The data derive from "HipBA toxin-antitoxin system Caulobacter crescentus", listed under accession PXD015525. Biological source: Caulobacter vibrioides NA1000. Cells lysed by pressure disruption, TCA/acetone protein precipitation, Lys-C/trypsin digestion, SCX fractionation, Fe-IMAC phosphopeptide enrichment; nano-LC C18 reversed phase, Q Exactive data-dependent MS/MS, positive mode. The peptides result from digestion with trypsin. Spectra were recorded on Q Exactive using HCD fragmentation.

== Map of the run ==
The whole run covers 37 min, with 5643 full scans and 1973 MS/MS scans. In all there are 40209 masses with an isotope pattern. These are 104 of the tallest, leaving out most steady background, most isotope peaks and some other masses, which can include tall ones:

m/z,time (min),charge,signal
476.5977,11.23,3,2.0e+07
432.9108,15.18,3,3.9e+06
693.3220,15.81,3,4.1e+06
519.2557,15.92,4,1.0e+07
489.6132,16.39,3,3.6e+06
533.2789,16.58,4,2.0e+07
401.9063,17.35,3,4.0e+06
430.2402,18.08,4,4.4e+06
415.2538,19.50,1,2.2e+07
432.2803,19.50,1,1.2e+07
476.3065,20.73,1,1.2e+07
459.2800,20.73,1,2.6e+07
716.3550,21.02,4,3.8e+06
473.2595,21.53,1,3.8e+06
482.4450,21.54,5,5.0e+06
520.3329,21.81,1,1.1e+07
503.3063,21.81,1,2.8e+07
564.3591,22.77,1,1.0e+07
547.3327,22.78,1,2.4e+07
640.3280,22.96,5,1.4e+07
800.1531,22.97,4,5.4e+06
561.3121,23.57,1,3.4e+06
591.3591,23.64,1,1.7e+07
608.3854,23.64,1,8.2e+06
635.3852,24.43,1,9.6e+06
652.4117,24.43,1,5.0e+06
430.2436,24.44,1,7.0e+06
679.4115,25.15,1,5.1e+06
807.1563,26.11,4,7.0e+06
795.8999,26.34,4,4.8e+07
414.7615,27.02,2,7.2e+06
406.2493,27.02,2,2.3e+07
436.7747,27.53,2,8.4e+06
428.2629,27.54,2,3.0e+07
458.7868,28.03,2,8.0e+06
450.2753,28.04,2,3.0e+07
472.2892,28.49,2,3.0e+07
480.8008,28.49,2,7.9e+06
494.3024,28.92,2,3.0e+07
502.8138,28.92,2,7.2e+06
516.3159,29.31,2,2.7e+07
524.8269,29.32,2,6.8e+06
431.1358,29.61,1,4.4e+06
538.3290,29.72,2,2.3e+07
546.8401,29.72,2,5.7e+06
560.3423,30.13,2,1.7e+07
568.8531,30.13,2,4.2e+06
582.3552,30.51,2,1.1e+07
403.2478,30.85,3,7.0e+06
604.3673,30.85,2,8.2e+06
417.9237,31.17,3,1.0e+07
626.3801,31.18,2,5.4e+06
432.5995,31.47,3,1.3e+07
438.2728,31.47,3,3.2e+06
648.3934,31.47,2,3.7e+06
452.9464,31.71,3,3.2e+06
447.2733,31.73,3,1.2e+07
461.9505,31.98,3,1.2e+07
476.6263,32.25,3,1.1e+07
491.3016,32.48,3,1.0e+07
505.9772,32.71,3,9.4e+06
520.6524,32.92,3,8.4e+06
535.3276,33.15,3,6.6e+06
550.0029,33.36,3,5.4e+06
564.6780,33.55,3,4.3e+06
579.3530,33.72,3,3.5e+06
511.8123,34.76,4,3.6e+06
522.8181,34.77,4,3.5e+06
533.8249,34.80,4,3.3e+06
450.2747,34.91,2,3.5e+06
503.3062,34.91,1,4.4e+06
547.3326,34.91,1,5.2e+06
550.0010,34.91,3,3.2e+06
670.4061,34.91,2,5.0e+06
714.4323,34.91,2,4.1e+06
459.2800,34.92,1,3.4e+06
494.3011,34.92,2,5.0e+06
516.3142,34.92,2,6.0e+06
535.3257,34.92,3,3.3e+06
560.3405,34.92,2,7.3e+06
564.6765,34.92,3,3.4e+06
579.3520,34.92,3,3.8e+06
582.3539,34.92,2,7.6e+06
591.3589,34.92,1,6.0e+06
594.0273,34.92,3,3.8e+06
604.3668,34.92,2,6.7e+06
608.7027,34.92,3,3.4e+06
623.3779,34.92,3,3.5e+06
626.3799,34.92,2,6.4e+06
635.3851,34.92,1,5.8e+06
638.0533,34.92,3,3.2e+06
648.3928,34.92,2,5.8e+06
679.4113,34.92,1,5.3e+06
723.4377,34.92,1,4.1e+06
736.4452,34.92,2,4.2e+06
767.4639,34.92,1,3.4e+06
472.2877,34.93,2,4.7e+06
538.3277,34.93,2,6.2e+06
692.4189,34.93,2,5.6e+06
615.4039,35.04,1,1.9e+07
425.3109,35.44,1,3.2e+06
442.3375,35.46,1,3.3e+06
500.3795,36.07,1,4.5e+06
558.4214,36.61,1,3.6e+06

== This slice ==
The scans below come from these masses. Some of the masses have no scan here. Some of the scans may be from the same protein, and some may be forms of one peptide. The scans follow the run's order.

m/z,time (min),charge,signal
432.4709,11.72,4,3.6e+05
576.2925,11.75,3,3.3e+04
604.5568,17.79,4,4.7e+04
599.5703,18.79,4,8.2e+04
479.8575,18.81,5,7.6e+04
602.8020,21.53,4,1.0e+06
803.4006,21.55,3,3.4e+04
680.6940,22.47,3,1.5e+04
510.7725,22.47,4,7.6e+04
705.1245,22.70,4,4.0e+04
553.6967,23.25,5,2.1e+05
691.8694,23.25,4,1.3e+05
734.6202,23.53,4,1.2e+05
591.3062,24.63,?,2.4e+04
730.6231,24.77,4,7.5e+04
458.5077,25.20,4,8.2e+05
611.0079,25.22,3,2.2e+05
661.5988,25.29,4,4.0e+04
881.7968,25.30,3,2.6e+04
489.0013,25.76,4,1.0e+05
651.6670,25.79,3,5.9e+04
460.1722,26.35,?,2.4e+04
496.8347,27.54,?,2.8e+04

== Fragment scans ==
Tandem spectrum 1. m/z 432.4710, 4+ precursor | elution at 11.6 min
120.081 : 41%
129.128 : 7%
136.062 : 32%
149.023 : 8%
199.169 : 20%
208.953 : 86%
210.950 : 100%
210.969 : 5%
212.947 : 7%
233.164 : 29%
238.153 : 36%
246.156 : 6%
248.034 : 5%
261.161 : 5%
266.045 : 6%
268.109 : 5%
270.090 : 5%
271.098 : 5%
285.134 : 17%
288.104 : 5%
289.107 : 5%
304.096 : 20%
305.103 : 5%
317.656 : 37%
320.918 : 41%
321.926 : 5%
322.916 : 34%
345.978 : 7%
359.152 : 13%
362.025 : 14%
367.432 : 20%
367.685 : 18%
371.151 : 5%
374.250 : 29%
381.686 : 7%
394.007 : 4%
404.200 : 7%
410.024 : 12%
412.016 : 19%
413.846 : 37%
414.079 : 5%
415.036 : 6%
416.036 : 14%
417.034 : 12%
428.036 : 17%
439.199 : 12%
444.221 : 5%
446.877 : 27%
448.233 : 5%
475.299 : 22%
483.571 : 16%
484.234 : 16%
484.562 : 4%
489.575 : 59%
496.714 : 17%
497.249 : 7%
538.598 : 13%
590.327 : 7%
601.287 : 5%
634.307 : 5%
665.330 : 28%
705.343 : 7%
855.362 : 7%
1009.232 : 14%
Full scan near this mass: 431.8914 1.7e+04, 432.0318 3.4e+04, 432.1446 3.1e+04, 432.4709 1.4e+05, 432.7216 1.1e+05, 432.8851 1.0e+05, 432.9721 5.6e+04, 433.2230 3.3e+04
Peptide call: LFHGRAPDQDDTARK - highly likely
Protein: MA superfamily peptidase (CCNA_01121, A0A0H3C5N3)
Peak identities:
120.081 : 41% = imm. F
129.128 : 7% = ?
136.062 : 32% = ?
149.023 : 8% = ?
199.169 : 20% = ?
208.953 : 86% = ?
210.950 : 100% = ?
210.969 : 5% = ?
212.947 : 7% = ?
233.164 : 29% = a2
238.153 : 36% = y4^2+
246.156 : 6% = ?
248.034 : 5% = ?
261.161 : 5% = b2
266.045 : 6% = ?
268.109 : 5% = ?
270.090 : 5% = ?
271.098 : 5% = ?
285.134 : 17% = ?
288.104 : 5% = ?
289.107 : 5% = ?
304.096 : 20% = ?
305.103 : 5% = ?
317.656 : 37% = ?
320.918 : 41% = ?
321.926 : 5% = ?
322.916 : 34% = ?
345.978 : 7% = ?
359.152 : 13% = ?
362.025 : 14% = ?
367.432 : 20% = y13^4+
367.685 : 18% = y13^4+ iso1
371.151 : 5% = ?
374.250 : 29% = y3
381.686 : 7% = ?
394.007 : 4% = ?
404.200 : 7% = y14^4+
410.024 : 12% = ?
412.016 : 19% = ?
413.846 : 37% = ?
414.079 : 5% = ?
415.036 : 6% = ?
416.036 : 14% = ?
417.034 : 12% = ?
428.036 : 17% = ?
439.199 : 12% = ?
444.221 : 5% = internal DTAR
446.877 : 27% = ?
448.233 : 5% = ?
475.299 : 22% = y4
483.571 : 16% = ?
484.234 : 16% = ?
484.562 : 4% = ?
489.575 : 59% = y13^3+
496.714 : 17% = ?
497.249 : 7% = ?
538.598 : 13% = y14^3+
590.327 : 7% = y5
601.287 : 5% = ?
634.307 : 5% = ?
665.330 : 28% = y12^2+
705.343 : 7% = ?
855.362 : 7% = ?
1009.232 : 14% = ?

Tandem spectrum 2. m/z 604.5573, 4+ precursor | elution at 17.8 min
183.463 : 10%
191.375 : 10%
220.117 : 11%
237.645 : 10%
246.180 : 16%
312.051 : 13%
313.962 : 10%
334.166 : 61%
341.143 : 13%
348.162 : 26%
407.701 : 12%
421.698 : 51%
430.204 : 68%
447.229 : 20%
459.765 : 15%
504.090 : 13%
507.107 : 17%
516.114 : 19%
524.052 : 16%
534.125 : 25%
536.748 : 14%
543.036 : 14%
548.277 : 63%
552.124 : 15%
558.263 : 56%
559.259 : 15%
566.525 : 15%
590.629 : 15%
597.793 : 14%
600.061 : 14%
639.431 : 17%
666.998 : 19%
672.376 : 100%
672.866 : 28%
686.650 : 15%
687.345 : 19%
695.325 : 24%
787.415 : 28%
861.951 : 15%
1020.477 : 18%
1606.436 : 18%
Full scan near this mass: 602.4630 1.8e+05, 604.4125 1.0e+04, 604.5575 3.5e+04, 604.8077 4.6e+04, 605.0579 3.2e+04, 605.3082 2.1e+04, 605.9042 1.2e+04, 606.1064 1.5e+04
Peptide call: SRADQHFTEPPPRYSEASLVK - highly likely
Protein: DNA topoisomerase 1 (topA, A0A0H3CA12)
Peak identities:
183.463 : 10% = ?
191.375 : 10% = ?
220.117 : 11% = ?
237.645 : 10% = ?
246.180 : 16% = y2
312.051 : 13% = ?
313.962 : 10% = ?
334.166 : 61% = ?
341.143 : 13% = ?
348.162 : 26% = b6^2+
407.701 : 12% = ?
421.698 : 51% = b7^2+
430.204 : 68% = b4
447.229 : 20% = ?
459.765 : 15% = ?
504.090 : 13% = ?
507.107 : 17% = ?
516.114 : 19% = ?
524.052 : 16% = ?
534.125 : 25% = ?
536.748 : 14% = b9^2+
543.036 : 14% = ?
548.277 : 63% = ?
552.124 : 15% = ?
558.263 : 56% = b5
559.259 : 15% = ?
566.525 : 15% = ?
590.629 : 15% = ?
597.793 : 14% = ?
600.061 : 14% = p-H2O^4+
639.431 : 17% = ?
666.998 : 19% = ?
672.376 : 100% = y12^2+
672.866 : 28% = ?
686.650 : 15% = ?
687.345 : 19% = ?
695.325 : 24% = b6
787.415 : 28% = y14^2+
861.951 : 15% = ?
1020.477 : 18% = b18-NH3^2+
1606.436 : 18% = ?

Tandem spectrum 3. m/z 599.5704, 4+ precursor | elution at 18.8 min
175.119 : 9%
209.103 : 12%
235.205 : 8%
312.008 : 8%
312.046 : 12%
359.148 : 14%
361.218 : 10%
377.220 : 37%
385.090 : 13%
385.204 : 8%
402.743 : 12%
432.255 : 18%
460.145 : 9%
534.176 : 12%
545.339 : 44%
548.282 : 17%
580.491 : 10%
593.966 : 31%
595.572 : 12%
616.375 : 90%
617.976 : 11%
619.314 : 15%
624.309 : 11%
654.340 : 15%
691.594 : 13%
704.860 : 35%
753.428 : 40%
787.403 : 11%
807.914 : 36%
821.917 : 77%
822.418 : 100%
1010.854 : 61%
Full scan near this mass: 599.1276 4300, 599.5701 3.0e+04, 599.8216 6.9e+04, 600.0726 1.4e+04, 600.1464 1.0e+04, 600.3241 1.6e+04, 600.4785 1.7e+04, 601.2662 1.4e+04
Peptide call: VARPAGRDEGAVGATYAHAIAVSR - highly likely
Protein: Glycosyltransferase family 99 protein WbsX (CCNA_00669, A0A0H3C4C1)
Peak identities:
175.119 : 9% = y1
209.103 : 12% = internal AH
235.205 : 8% = ?
312.008 : 8% = ?
312.046 : 12% = ?
359.148 : 14% = ?
361.218 : 10% = y3
377.220 : 37% = y7^2+
385.090 : 13% = ?
385.204 : 8% = ?
402.743 : 12% = ?
432.255 : 18% = y4
460.145 : 9% = ?
534.176 : 12% = ?
545.339 : 44% = y5
548.282 : 17% = b17^3+
580.491 : 10% = ?
593.966 : 31% = b18^3+
595.572 : 12% = ?
616.375 : 90% = y6
617.976 : 11% = ?
619.314 : 15% = ?
624.309 : 11% = ?
654.340 : 15% = b14^2+
691.594 : 13% = ?
704.860 : 35% = b15^2+
753.428 : 40% = y7
787.403 : 11% = ?
807.914 : 36% = ?
821.917 : 77% = b17^2+
822.418 : 100% = b17^2+ iso1
1010.854 : 61% = ?

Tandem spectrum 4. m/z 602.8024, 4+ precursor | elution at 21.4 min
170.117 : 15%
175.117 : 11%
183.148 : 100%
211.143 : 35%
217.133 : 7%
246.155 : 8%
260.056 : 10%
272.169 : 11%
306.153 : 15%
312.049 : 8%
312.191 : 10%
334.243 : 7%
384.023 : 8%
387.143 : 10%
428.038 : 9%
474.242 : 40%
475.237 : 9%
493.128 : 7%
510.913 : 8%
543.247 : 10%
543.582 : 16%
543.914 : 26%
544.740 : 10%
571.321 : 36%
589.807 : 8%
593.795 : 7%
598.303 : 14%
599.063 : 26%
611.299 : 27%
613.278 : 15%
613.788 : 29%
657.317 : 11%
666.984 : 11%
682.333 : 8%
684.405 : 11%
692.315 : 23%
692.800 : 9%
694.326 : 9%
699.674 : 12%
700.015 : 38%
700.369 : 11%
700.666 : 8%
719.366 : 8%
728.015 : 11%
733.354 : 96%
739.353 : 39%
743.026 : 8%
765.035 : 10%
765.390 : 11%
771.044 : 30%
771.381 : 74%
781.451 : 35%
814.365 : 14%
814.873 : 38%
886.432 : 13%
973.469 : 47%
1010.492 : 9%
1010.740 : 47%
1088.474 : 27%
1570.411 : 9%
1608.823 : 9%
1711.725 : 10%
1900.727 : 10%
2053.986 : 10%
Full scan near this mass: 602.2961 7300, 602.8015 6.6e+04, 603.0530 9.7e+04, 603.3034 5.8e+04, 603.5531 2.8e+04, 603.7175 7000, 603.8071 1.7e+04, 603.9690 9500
Peptide call: PLTVVRDPFGTHDSFGAHNNAR - almost certain
Protein: Lysine--tRNA ligase (lysS, B8GXH3)
Peak identities:
170.117 : 15% = ?
175.117 : 11% = y1
183.148 : 100% = a2
211.143 : 35% = b2
217.133 : 7% = ?
246.155 : 8% = y2
260.056 : 10% = ?
272.169 : 11% = ?
306.153 : 15% = y5^2+
312.049 : 8% = ?
312.191 : 10% = b3
334.243 : 7% = ?
384.023 : 8% = ?
387.143 : 10% = ?
428.038 : 9% = ?
474.242 : 40% = y4
475.237 : 9% = ?
493.128 : 7% = ?
510.913 : 8% = ?
543.247 : 10% = y15^3+
543.582 : 16% = y15^3+ iso1
543.914 : 26% = y15^3+ iso2
544.740 : 10% = y10^2+
571.321 : 36% = ?
589.807 : 8% = ?
593.795 : 7% = ?
598.303 : 14% = p-H2O^4+
599.063 : 26% = ?
611.299 : 27% = y5
613.278 : 15% = y11^2+
613.788 : 29% = ?
657.317 : 11% = ?
666.984 : 11% = ?
682.333 : 8% = y6
684.405 : 11% = ?
692.315 : 23% = y13^2+
692.800 : 9% = ?
694.326 : 9% = ?
699.674 : 12% = y19^3+
700.015 : 38% = ?
700.369 : 11% = ?
700.666 : 8% = ?
719.366 : 8% = ?
728.015 : 11% = ?
733.354 : 96% = y20^3+
739.353 : 39% = y7
743.026 : 8% = ?
765.035 : 10% = ?
765.390 : 11% = ?
771.044 : 30% = y21^3+
771.381 : 74% = y21^3+ iso1
781.451 : 35% = b7
814.365 : 14% = y15^2+
814.873 : 38% = ?
886.432 : 13% = y8
973.469 : 47% = y9
1010.492 : 9% = ?
1010.740 : 47% = ?
1088.474 : 27% = y10
1570.411 : 9% = ?
1608.823 : 9% = ?
1711.725 : 10% = ?
1900.727 : 10% = ?
2053.986 : 10% = ?

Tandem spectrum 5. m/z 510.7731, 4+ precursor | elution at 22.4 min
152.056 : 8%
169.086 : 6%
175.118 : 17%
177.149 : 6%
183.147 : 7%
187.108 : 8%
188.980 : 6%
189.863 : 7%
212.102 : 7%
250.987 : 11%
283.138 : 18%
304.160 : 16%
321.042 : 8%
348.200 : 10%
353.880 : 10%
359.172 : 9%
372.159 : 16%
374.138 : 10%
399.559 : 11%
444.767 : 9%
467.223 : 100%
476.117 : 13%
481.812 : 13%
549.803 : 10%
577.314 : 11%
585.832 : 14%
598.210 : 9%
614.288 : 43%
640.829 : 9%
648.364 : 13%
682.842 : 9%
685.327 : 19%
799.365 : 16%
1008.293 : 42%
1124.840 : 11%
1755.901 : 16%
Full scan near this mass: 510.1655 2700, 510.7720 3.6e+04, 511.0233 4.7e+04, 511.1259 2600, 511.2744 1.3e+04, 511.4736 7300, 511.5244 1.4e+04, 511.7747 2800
Peptide call: PLHGEIKLPGQANAFYER - almost certain
Protein: AMP nucleosidase (amn, A0A0H3C461)
Peak identities:
152.056 : 8% = ?
169.086 : 6% = ?
175.118 : 17% = y1
177.149 : 6% = ?
183.147 : 7% = a2
187.108 : 8% = ?
188.980 : 6% = ?
189.863 : 7% = ?
212.102 : 7% = ?
250.987 : 11% = ?
283.138 : 18% = internal PGQ
304.160 : 16% = y2
321.042 : 8% = ?
348.200 : 10% = b3
353.880 : 10% = ?
359.172 : 9% = ?
372.159 : 16% = ?
374.138 : 10% = ?
399.559 : 11% = ?
444.767 : 9% = b8^2+
467.223 : 100% = y3
476.117 : 13% = ?
481.812 : 13% = ?
549.803 : 10% = ?
577.314 : 11% = b11-NH3^2+
585.832 : 14% = b11^2+
598.210 : 9% = ?
614.288 : 43% = y4
640.829 : 9% = ?
648.364 : 13% = ?
682.842 : 9% = ?
685.327 : 19% = y5
799.365 : 16% = y6
1008.293 : 42% = ?
1124.840 : 11% = ?
1755.901 : 16% = ?

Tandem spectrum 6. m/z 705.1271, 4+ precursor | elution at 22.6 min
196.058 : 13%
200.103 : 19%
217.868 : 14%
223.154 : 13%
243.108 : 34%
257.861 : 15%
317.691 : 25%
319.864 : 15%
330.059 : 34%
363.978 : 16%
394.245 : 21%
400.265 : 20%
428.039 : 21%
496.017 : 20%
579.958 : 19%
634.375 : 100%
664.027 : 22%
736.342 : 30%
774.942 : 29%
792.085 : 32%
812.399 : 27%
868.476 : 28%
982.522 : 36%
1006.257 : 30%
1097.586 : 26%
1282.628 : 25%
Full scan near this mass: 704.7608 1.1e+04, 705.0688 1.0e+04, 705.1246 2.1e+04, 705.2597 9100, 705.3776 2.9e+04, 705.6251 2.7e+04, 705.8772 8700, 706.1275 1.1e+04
Peptide call: GANLAQADLTQADFREGQIAIPHPRK - about even
Protein: Pentapeptide repeat protein (CCNA_02342, A0A0H3CBU5), if the peptide is right
Peak identities:
196.058 : 13% = ?
200.103 : 19% = ?
217.868 : 14% = ?
223.154 : 13% = ?
243.108 : 34% = b3
257.861 : 15% = ?
317.691 : 25% = y5^2+
319.864 : 15% = ?
330.059 : 34% = ?
363.978 : 16% = ?
394.245 : 21% = ?
400.265 : 20% = y3
428.039 : 21% = ?
496.017 : 20% = ?
579.958 : 19% = ?
634.375 : 100% = y5
664.027 : 22% = ?
736.342 : 30% = ?
774.942 : 29% = y13^2+
792.085 : 32% = ?
812.399 : 27% = ?
868.476 : 28% = ?
982.522 : 36% = y17^2+
1006.257 : 30% = ?
1097.586 : 26% = ?
1282.628 : 25% = ?

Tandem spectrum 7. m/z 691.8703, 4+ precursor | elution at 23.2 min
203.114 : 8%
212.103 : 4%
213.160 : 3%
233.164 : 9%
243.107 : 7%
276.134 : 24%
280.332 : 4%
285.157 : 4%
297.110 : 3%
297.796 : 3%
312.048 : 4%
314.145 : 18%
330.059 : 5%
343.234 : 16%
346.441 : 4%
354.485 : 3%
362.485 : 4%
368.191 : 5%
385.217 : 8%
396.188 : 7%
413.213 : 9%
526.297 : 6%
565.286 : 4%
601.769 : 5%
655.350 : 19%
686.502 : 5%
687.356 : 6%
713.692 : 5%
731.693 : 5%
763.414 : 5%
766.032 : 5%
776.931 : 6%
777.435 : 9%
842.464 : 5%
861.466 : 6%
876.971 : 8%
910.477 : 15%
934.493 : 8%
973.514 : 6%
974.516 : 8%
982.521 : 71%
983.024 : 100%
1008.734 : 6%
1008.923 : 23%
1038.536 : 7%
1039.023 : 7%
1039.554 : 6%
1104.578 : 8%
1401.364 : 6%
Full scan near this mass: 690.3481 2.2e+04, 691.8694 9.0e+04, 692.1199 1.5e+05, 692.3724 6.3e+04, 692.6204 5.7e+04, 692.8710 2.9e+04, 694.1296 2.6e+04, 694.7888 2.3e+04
Peptide call: AGGQVLFQPNAEVVHLGHTSLEHPVK - highly likely
Protein: Rhamnosyl transferase (CCNA_00497, A0A0H3C6Z5)
Peak identities:
203.114 : 8% = ?
212.103 : 4% = ?
213.160 : 3% = ?
233.164 : 9% = ?
243.107 : 7% = internal GGQ
276.134 : 24% = ?
280.332 : 4% = ?
285.157 : 4% = internal GQV
297.110 : 3% = ?
297.796 : 3% = ?
312.048 : 4% = ?
314.145 : 18% = b4
330.059 : 5% = ?
343.234 : 16% = y3
346.441 : 4% = ?
354.485 : 3% = ?
362.485 : 4% = ?
368.191 : 5% = ?
385.217 : 8% = a5
396.188 : 7% = b5-NH3
413.213 : 9% = b5
526.297 : 6% = b6
565.286 : 4% = ?
601.769 : 5% = ?
655.350 : 19% = y18^3+
686.502 : 5% = ?
687.356 : 6% = ?
713.692 : 5% = ?
731.693 : 5% = ?
763.414 : 5% = ?
766.032 : 5% = ?
776.931 : 6% = y14^2+
777.435 : 9% = y14^2+ iso1
842.464 : 5% = ?
861.466 : 6% = ?
876.971 : 8% = y16^2+
910.477 : 15% = ?
934.493 : 8% = ?
973.514 : 6% = y18-H2O^2+
974.516 : 8% = ?
982.521 : 71% = y18^2+
983.024 : 100% = y18^2+ iso1
1008.734 : 6% = ?
1008.923 : 23% = ?
1038.536 : 7% = ?
1039.023 : 7% = ?
1039.554 : 6% = ?
1104.578 : 8% = y10
1401.364 : 6% = ?

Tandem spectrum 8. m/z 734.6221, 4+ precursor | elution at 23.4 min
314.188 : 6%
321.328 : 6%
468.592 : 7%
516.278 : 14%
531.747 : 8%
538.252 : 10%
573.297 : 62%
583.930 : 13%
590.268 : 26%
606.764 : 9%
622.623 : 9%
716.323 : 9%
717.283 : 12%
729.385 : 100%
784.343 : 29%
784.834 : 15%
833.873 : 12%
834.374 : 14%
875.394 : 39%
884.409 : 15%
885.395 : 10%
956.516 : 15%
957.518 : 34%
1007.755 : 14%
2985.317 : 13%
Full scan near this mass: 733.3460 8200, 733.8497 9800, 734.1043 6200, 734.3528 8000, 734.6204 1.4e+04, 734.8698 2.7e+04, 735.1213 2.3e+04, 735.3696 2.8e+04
Peptide call: HQM(ox)PAYHLM(ox)APGGSGVTLVNIGVGPSNAK - highly likely
Protein: AMP nucleosidase (amn, A0A0H3C461)
Peak identities:
314.188 : 6% = ?
321.328 : 6% = ?
468.592 : 7% = ?
516.278 : 14% = y5
531.747 : 8% = ?
538.252 : 10% = ?
573.297 : 62% = y6
583.930 : 13% = ?
590.268 : 26% = ?
606.764 : 9% = b10^2+
622.623 : 9% = ?
716.323 : 9% = ?
717.283 : 12% = ?
729.385 : 100% = y8
784.343 : 29% = b15^2+
784.834 : 15% = ?
833.873 : 12% = b16^2+
834.374 : 14% = b16^2+ iso1
875.394 : 39% = b17-H2O^2+
884.409 : 15% = b17^2+
885.395 : 10% = ?
956.516 : 15% = y10
957.518 : 34% = ?
1007.755 : 14% = ?
2985.317 : 13% = ?

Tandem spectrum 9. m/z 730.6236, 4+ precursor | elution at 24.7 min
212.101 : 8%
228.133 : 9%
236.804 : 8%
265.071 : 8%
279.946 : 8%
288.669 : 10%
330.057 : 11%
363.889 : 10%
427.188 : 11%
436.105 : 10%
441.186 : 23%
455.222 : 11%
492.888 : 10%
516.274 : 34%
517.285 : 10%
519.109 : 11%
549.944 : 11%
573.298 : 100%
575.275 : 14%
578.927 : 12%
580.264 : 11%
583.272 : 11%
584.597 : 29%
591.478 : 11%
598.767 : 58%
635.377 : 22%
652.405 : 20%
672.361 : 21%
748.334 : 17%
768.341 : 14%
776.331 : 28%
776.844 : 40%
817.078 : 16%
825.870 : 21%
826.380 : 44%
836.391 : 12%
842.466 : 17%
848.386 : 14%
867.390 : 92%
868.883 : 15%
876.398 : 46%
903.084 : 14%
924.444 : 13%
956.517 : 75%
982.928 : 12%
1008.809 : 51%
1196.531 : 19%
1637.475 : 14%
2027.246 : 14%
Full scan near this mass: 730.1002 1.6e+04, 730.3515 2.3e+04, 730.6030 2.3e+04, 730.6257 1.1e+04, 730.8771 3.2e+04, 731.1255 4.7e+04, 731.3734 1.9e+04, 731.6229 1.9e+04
Compared with scan 8, the neutral mass is about 15.99 Da lighter. Recurring here: that scan's y5, y6 and y10. Shifted by that mass, divided by the ion's charge: scan 8's b10^2+ to 598.767, b15^2+ to 776.331, b16^2+ to 825.870, b17^2+ to 876.398.
Peptide call: HQM(ox)PAYHLMAPGGSGVTLVNIGVGPSNAK - highly likely
Protein: AMP nucleosidase (amn, A0A0H3C461)
Peak identities:
212.101 : 8% = internal PGG
228.133 : 9% = internal NI
236.804 : 8% = ?
265.071 : 8% = ?
279.946 : 8% = ?
288.669 : 10% = ?
330.057 : 11% = ?
363.889 : 10% = ?
427.188 : 11% = ?
436.105 : 10% = ?
441.186 : 23% = b7^2+
455.222 : 11% = internal PGGSGV
492.888 : 10% = ?
516.274 : 34% = y5
517.285 : 10% = ?
519.109 : 11% = ?
549.944 : 11% = ?
573.298 : 100% = y6
575.275 : 14% = ?
578.927 : 12% = ?
580.264 : 11% = ?
583.272 : 11% = ?
584.597 : 29% = b17^3+
591.478 : 11% = ?
598.767 : 58% = b10^2+
635.377 : 22% = ?
652.405 : 20% = ?
672.361 : 21% = y7
748.334 : 17% = ?
768.341 : 14% = ?
776.331 : 28% = b15^2+
776.844 : 40% = ?
817.078 : 16% = ?
825.870 : 21% = b16^2+
826.380 : 44% = ?
836.391 : 12% = ?
842.466 : 17% = y9
848.386 : 14% = ?
867.390 : 92% = b17-H2O^2+
868.883 : 15% = ?
876.398 : 46% = b17^2+
903.084 : 14% = ?
924.444 : 13% = ?
956.517 : 75% = y10
982.928 : 12% = ?
1008.809 : 51% = ?
1196.531 : 19% = b10
1637.475 : 14% = ?
2027.246 : 14% = ?

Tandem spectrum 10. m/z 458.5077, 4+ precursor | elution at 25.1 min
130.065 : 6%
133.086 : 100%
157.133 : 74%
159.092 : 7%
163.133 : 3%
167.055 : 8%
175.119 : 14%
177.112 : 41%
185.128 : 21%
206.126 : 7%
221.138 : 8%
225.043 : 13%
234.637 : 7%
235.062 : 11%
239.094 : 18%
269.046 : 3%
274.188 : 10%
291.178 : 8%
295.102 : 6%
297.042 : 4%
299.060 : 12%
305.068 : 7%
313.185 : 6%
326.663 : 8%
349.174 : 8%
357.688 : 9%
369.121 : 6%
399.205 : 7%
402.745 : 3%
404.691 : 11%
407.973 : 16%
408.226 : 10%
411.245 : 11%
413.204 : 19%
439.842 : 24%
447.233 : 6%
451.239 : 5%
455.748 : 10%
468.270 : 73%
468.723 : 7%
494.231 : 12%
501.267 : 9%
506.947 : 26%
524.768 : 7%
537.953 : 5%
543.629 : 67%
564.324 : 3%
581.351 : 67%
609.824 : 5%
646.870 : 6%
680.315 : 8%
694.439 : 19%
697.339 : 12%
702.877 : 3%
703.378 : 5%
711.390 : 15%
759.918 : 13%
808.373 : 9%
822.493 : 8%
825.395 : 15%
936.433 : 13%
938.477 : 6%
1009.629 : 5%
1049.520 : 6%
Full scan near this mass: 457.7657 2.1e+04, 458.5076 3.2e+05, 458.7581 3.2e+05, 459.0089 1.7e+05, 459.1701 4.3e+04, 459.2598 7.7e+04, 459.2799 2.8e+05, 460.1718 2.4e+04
Peptide call: AIQPERWQQLLGHVR - almost certain
Protein: DUF3253 domain-containing protein (CCNA_03897, A0A0H3ICZ1)
Peak identities:
130.065 : 6% = ?
133.086 : 100% = ?
157.133 : 74% = a2
159.092 : 7% = imm. W
163.133 : 3% = ?
167.055 : 8% = ?
175.119 : 14% = y1
177.112 : 41% = ?
185.128 : 21% = b2
206.126 : 7% = y3^2+
221.138 : 8% = ?
225.043 : 13% = ?
234.637 : 7% = y4^2+
235.062 : 11% = ?
239.094 : 18% = ?
269.046 : 3% = ?
274.188 : 10% = y2
291.178 : 8% = y5^2+
295.102 : 6% = ?
297.042 : 4% = ?
299.060 : 12% = ?
305.068 : 7% = ?
313.185 : 6% = b3
326.663 : 8% = ?
349.174 : 8% = ?
357.688 : 9% = ?
369.121 : 6% = ?
399.205 : 7% = ?
402.745 : 3% = ?
404.691 : 11% = ?
407.973 : 16% = ?
408.226 : 10% = ?
411.245 : 11% = y3
413.204 : 19% = ?
439.842 : 24% = ?
447.233 : 6% = ?
451.239 : 5% = y4-NH3
455.748 : 10% = ?
468.270 : 73% = y4
468.723 : 7% = ?
494.231 : 12% = ?
501.267 : 9% = ?
506.947 : 26% = y12^3+
524.768 : 7% = ?
537.953 : 5% = ?
543.629 : 67% = ?
564.324 : 3% = y5-NH3
581.351 : 67% = y5
609.824 : 5% = ?
646.870 : 6% = y10^2+
680.315 : 8% = ?
694.439 : 19% = y6
697.339 : 12% = internal PERWQ
702.877 : 3% = y11-NH3^2+
703.378 : 5% = ?
711.390 : 15% = y11^2+
759.918 : 13% = y12^2+
808.373 : 9% = ?
822.493 : 8% = y7
825.395 : 15% = internal PERWQQ
936.433 : 13% = ?
938.477 : 6% = ?
1009.629 : 5% = ?
1049.520 : 6% = ?

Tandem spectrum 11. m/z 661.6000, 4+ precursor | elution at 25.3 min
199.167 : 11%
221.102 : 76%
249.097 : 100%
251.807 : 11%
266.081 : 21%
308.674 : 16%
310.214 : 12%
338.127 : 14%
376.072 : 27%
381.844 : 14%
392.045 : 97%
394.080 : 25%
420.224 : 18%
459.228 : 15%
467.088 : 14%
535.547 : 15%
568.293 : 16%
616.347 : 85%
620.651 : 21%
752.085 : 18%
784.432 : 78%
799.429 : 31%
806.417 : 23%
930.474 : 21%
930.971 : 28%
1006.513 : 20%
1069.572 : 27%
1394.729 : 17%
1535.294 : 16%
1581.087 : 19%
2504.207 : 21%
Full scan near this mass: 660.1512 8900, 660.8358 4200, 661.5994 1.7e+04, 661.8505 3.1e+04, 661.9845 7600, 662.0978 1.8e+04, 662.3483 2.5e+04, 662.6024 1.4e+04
Peptide call: (pyro)-QHPILHIDNTATHLGLDPAPVMAAK - highly likely
Protein: Glycosyltransferase hfsG (hfsG, A0A0H3C998)
Peak identities:
199.167 : 11% = ?
221.102 : 76% = a2
249.097 : 100% = b2
251.807 : 11% = ?
266.081 : 21% = ?
308.674 : 16% = y6^2+
310.214 : 12% = ?
338.127 : 14% = ?
376.072 : 27% = ?
381.844 : 14% = ?
392.045 : 97% = ?
394.080 : 25% = ?
420.224 : 18% = y4
459.228 : 15% = b4
467.088 : 14% = ?
535.547 : 15% = ?
568.293 : 16% = ?
616.347 : 85% = y6
620.651 : 21% = b17^3+
752.085 : 18% = ?
784.432 : 78% = y8
799.429 : 31% = ?
806.417 : 23% = ?
930.474 : 21% = b17^2+
930.971 : 28% = b17^2+ iso1
1006.513 : 20% = ?
1069.572 : 27% = y11
1394.729 : 17% = ?
1535.294 : 16% = ?
1581.087 : 19% = ?
2504.207 : 21% = ?

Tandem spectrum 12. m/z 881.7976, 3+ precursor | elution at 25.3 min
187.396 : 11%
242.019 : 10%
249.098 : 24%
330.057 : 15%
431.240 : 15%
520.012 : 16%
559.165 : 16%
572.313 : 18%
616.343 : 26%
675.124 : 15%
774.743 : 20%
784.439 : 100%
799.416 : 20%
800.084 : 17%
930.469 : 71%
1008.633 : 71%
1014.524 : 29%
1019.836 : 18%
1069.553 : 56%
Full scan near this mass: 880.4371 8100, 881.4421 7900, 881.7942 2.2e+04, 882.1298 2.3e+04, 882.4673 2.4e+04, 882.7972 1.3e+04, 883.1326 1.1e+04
The same neutral mass as scan 11, at another charge and at about the same time. Shared peaks include that scan's b2, b17^2+, y6, y8 and y11.
Peptide call: (pyro)-QHPILHIDNTATHLGLDPAPVMAAK - about even
Protein: Glycosyltransferase hfsG (hfsG, A0A0H3C998), if the peptide is right
Peak identities:
187.396 : 11% = ?
242.019 : 10% = ?
249.098 : 24% = b2
330.057 : 15% = ?
431.240 : 15% = ?
520.012 : 16% = ?
559.165 : 16% = ?
572.313 : 18% = b5
616.343 : 26% = y6
675.124 : 15% = ?
774.743 : 20% = ?
784.439 : 100% = y8
799.416 : 20% = ?
800.084 : 17% = ?
930.469 : 71% = b17^2+
1008.633 : 71% = ?
1014.524 : 29% = b19^2+
1019.836 : 18% = ?
1069.553 : 56% = y11

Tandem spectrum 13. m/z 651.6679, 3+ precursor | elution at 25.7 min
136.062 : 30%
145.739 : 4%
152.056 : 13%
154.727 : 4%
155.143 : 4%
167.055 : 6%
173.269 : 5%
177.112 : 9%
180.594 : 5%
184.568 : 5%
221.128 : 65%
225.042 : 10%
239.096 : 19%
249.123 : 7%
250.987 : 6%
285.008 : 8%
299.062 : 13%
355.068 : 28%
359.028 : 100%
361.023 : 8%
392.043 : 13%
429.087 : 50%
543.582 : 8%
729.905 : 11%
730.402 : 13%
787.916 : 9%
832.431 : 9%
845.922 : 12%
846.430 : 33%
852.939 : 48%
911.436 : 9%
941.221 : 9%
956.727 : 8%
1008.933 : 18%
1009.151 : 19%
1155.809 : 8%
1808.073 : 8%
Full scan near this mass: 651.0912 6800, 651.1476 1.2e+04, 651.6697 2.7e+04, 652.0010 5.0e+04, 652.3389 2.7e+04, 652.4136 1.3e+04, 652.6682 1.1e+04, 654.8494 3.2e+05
Peptide call: TFMDGHRPPDRVIPAML - highly likely
Protein: Gluconate 2-dehydrogenase/glyoxylate reductase/hydroxypyruvate reductase (CCNA_03838, A0A0H3CE75)
Peak identities:
136.062 : 30% = ?
145.739 : 4% = ?
152.056 : 13% = ?
154.727 : 4% = ?
155.143 : 4% = ?
167.055 : 6% = ?
173.269 : 5% = ?
177.112 : 9% = ?
180.594 : 5% = ?
184.568 : 5% = ?
221.128 : 65% = a2
225.042 : 10% = ?
239.096 : 19% = ?
249.123 : 7% = b2
250.987 : 6% = ?
285.008 : 8% = ?
299.062 : 13% = ?
355.068 : 28% = ?
359.028 : 100% = ?
361.023 : 8% = ?
392.043 : 13% = ?
429.087 : 50% = ?
543.582 : 8% = ?
729.905 : 11% = y13^2+
730.402 : 13% = y13^2+ iso1
787.916 : 9% = ?
832.431 : 9% = ?
845.922 : 12% = b15^2+
846.430 : 33% = ?
852.939 : 48% = y15^2+
911.436 : 9% = b16^2+
941.221 : 9% = ?
956.727 : 8% = ?
1008.933 : 18% = ?
1009.151 : 19% = ?
1155.809 : 8% = ?
1808.073 : 8% = ?

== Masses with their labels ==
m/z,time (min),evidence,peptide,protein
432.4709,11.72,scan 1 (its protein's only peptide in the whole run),LFHGRAPDQDDTARK,MA superfamily peptidase (A0A0H3C5N3) (rests on one peptide)
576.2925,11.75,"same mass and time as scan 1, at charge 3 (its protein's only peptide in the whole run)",LFHGRAPDQDDTARK,MA superfamily peptidase (A0A0H3C5N3) (rests on one peptide)
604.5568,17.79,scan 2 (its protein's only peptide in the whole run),SRADQHFTEPPPRYSEASLVK,topA (rests on one peptide)
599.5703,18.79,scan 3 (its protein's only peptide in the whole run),VARPAGRDEGAVGATYAHAIAVSR,Glycosyltransferase family 99 protein WbsX (A0A0H3C4C1) (rests on one peptide)
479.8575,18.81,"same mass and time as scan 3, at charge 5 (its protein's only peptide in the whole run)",VARPAGRDEGAVGATYAHAIAVSR,Glycosyltransferase family 99 protein WbsX (A0A0H3C4C1) (rests on one peptide)
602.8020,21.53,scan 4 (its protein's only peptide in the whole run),PLTVVRDPFGTHDSFGAHNNAR,lysS (rests on one peptide)
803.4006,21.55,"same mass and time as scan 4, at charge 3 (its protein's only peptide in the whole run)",PLTVVRDPFGTHDSFGAHNNAR,lysS (rests on one peptide)
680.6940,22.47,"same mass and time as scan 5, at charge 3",PLHGEIKLPGQANAFYER,amn
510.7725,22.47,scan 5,PLHGEIKLPGQANAFYER,amn
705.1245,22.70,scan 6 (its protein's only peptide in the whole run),GANLAQADLTQADFREGQIAIPHPRK (uncertain),"Pentapeptide repeat protein (A0A0H3CBU5), if the peptide is right (rests on one peptide)"
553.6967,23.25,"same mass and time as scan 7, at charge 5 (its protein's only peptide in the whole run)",AGGQVLFQPNAEVVHLGHTSLEHPVK,Rhamnosyl transferase (A0A0H3C6Z5) (rests on one peptide)
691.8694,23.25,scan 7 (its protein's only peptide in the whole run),AGGQVLFQPNAEVVHLGHTSLEHPVK,Rhamnosyl transferase (A0A0H3C6Z5) (rests on one peptide)
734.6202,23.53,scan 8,HQM(ox)PAYHLM(ox)APGGSGVTLVNIGVGPSNAK,amn
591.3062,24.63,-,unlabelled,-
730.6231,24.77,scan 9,HQM(ox)PAYHLMAPGGSGVTLVNIGVGPSNAK,amn
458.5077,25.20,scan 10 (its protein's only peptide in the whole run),AIQPERWQQLLGHVR,DUF3253 domain-containing protein (A0A0H3ICZ1) (rests on one peptide)
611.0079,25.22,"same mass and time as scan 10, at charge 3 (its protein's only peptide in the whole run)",AIQPERWQQLLGHVR,DUF3253 domain-containing protein (A0A0H3ICZ1) (rests on one peptide)
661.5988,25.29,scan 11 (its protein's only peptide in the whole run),(pyro)-QHPILHIDNTATHLGLDPAPVMAAK,hfsG (rests on one peptide)
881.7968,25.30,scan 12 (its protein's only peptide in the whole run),(pyro)-QHPILHIDNTATHLGLDPAPVMAAK (uncertain),"hfsG, if the peptide is right (rests on one peptide)"
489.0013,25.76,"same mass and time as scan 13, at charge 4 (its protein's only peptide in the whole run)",TFMDGHRPPDRVIPAML,Gluconate 2-dehydrogenase/glyoxylate reductase/hydroxypyruvate reductase (A0A0H3CE75) (rests on one peptide)
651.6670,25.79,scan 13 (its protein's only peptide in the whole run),TFMDGHRPPDRVIPAML,Gluconate 2-dehydrogenase/glyoxylate reductase/hydroxypyruvate reductase (A0A0H3CE75) (rests on one peptide)
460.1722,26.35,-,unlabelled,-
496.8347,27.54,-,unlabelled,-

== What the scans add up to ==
- Scans 5, 8 and 9: 2 peptides of AMP nucleosidase (amn, A0A0H3C461). These scans cover residues 258-286 and 430-447 of its 484 residues.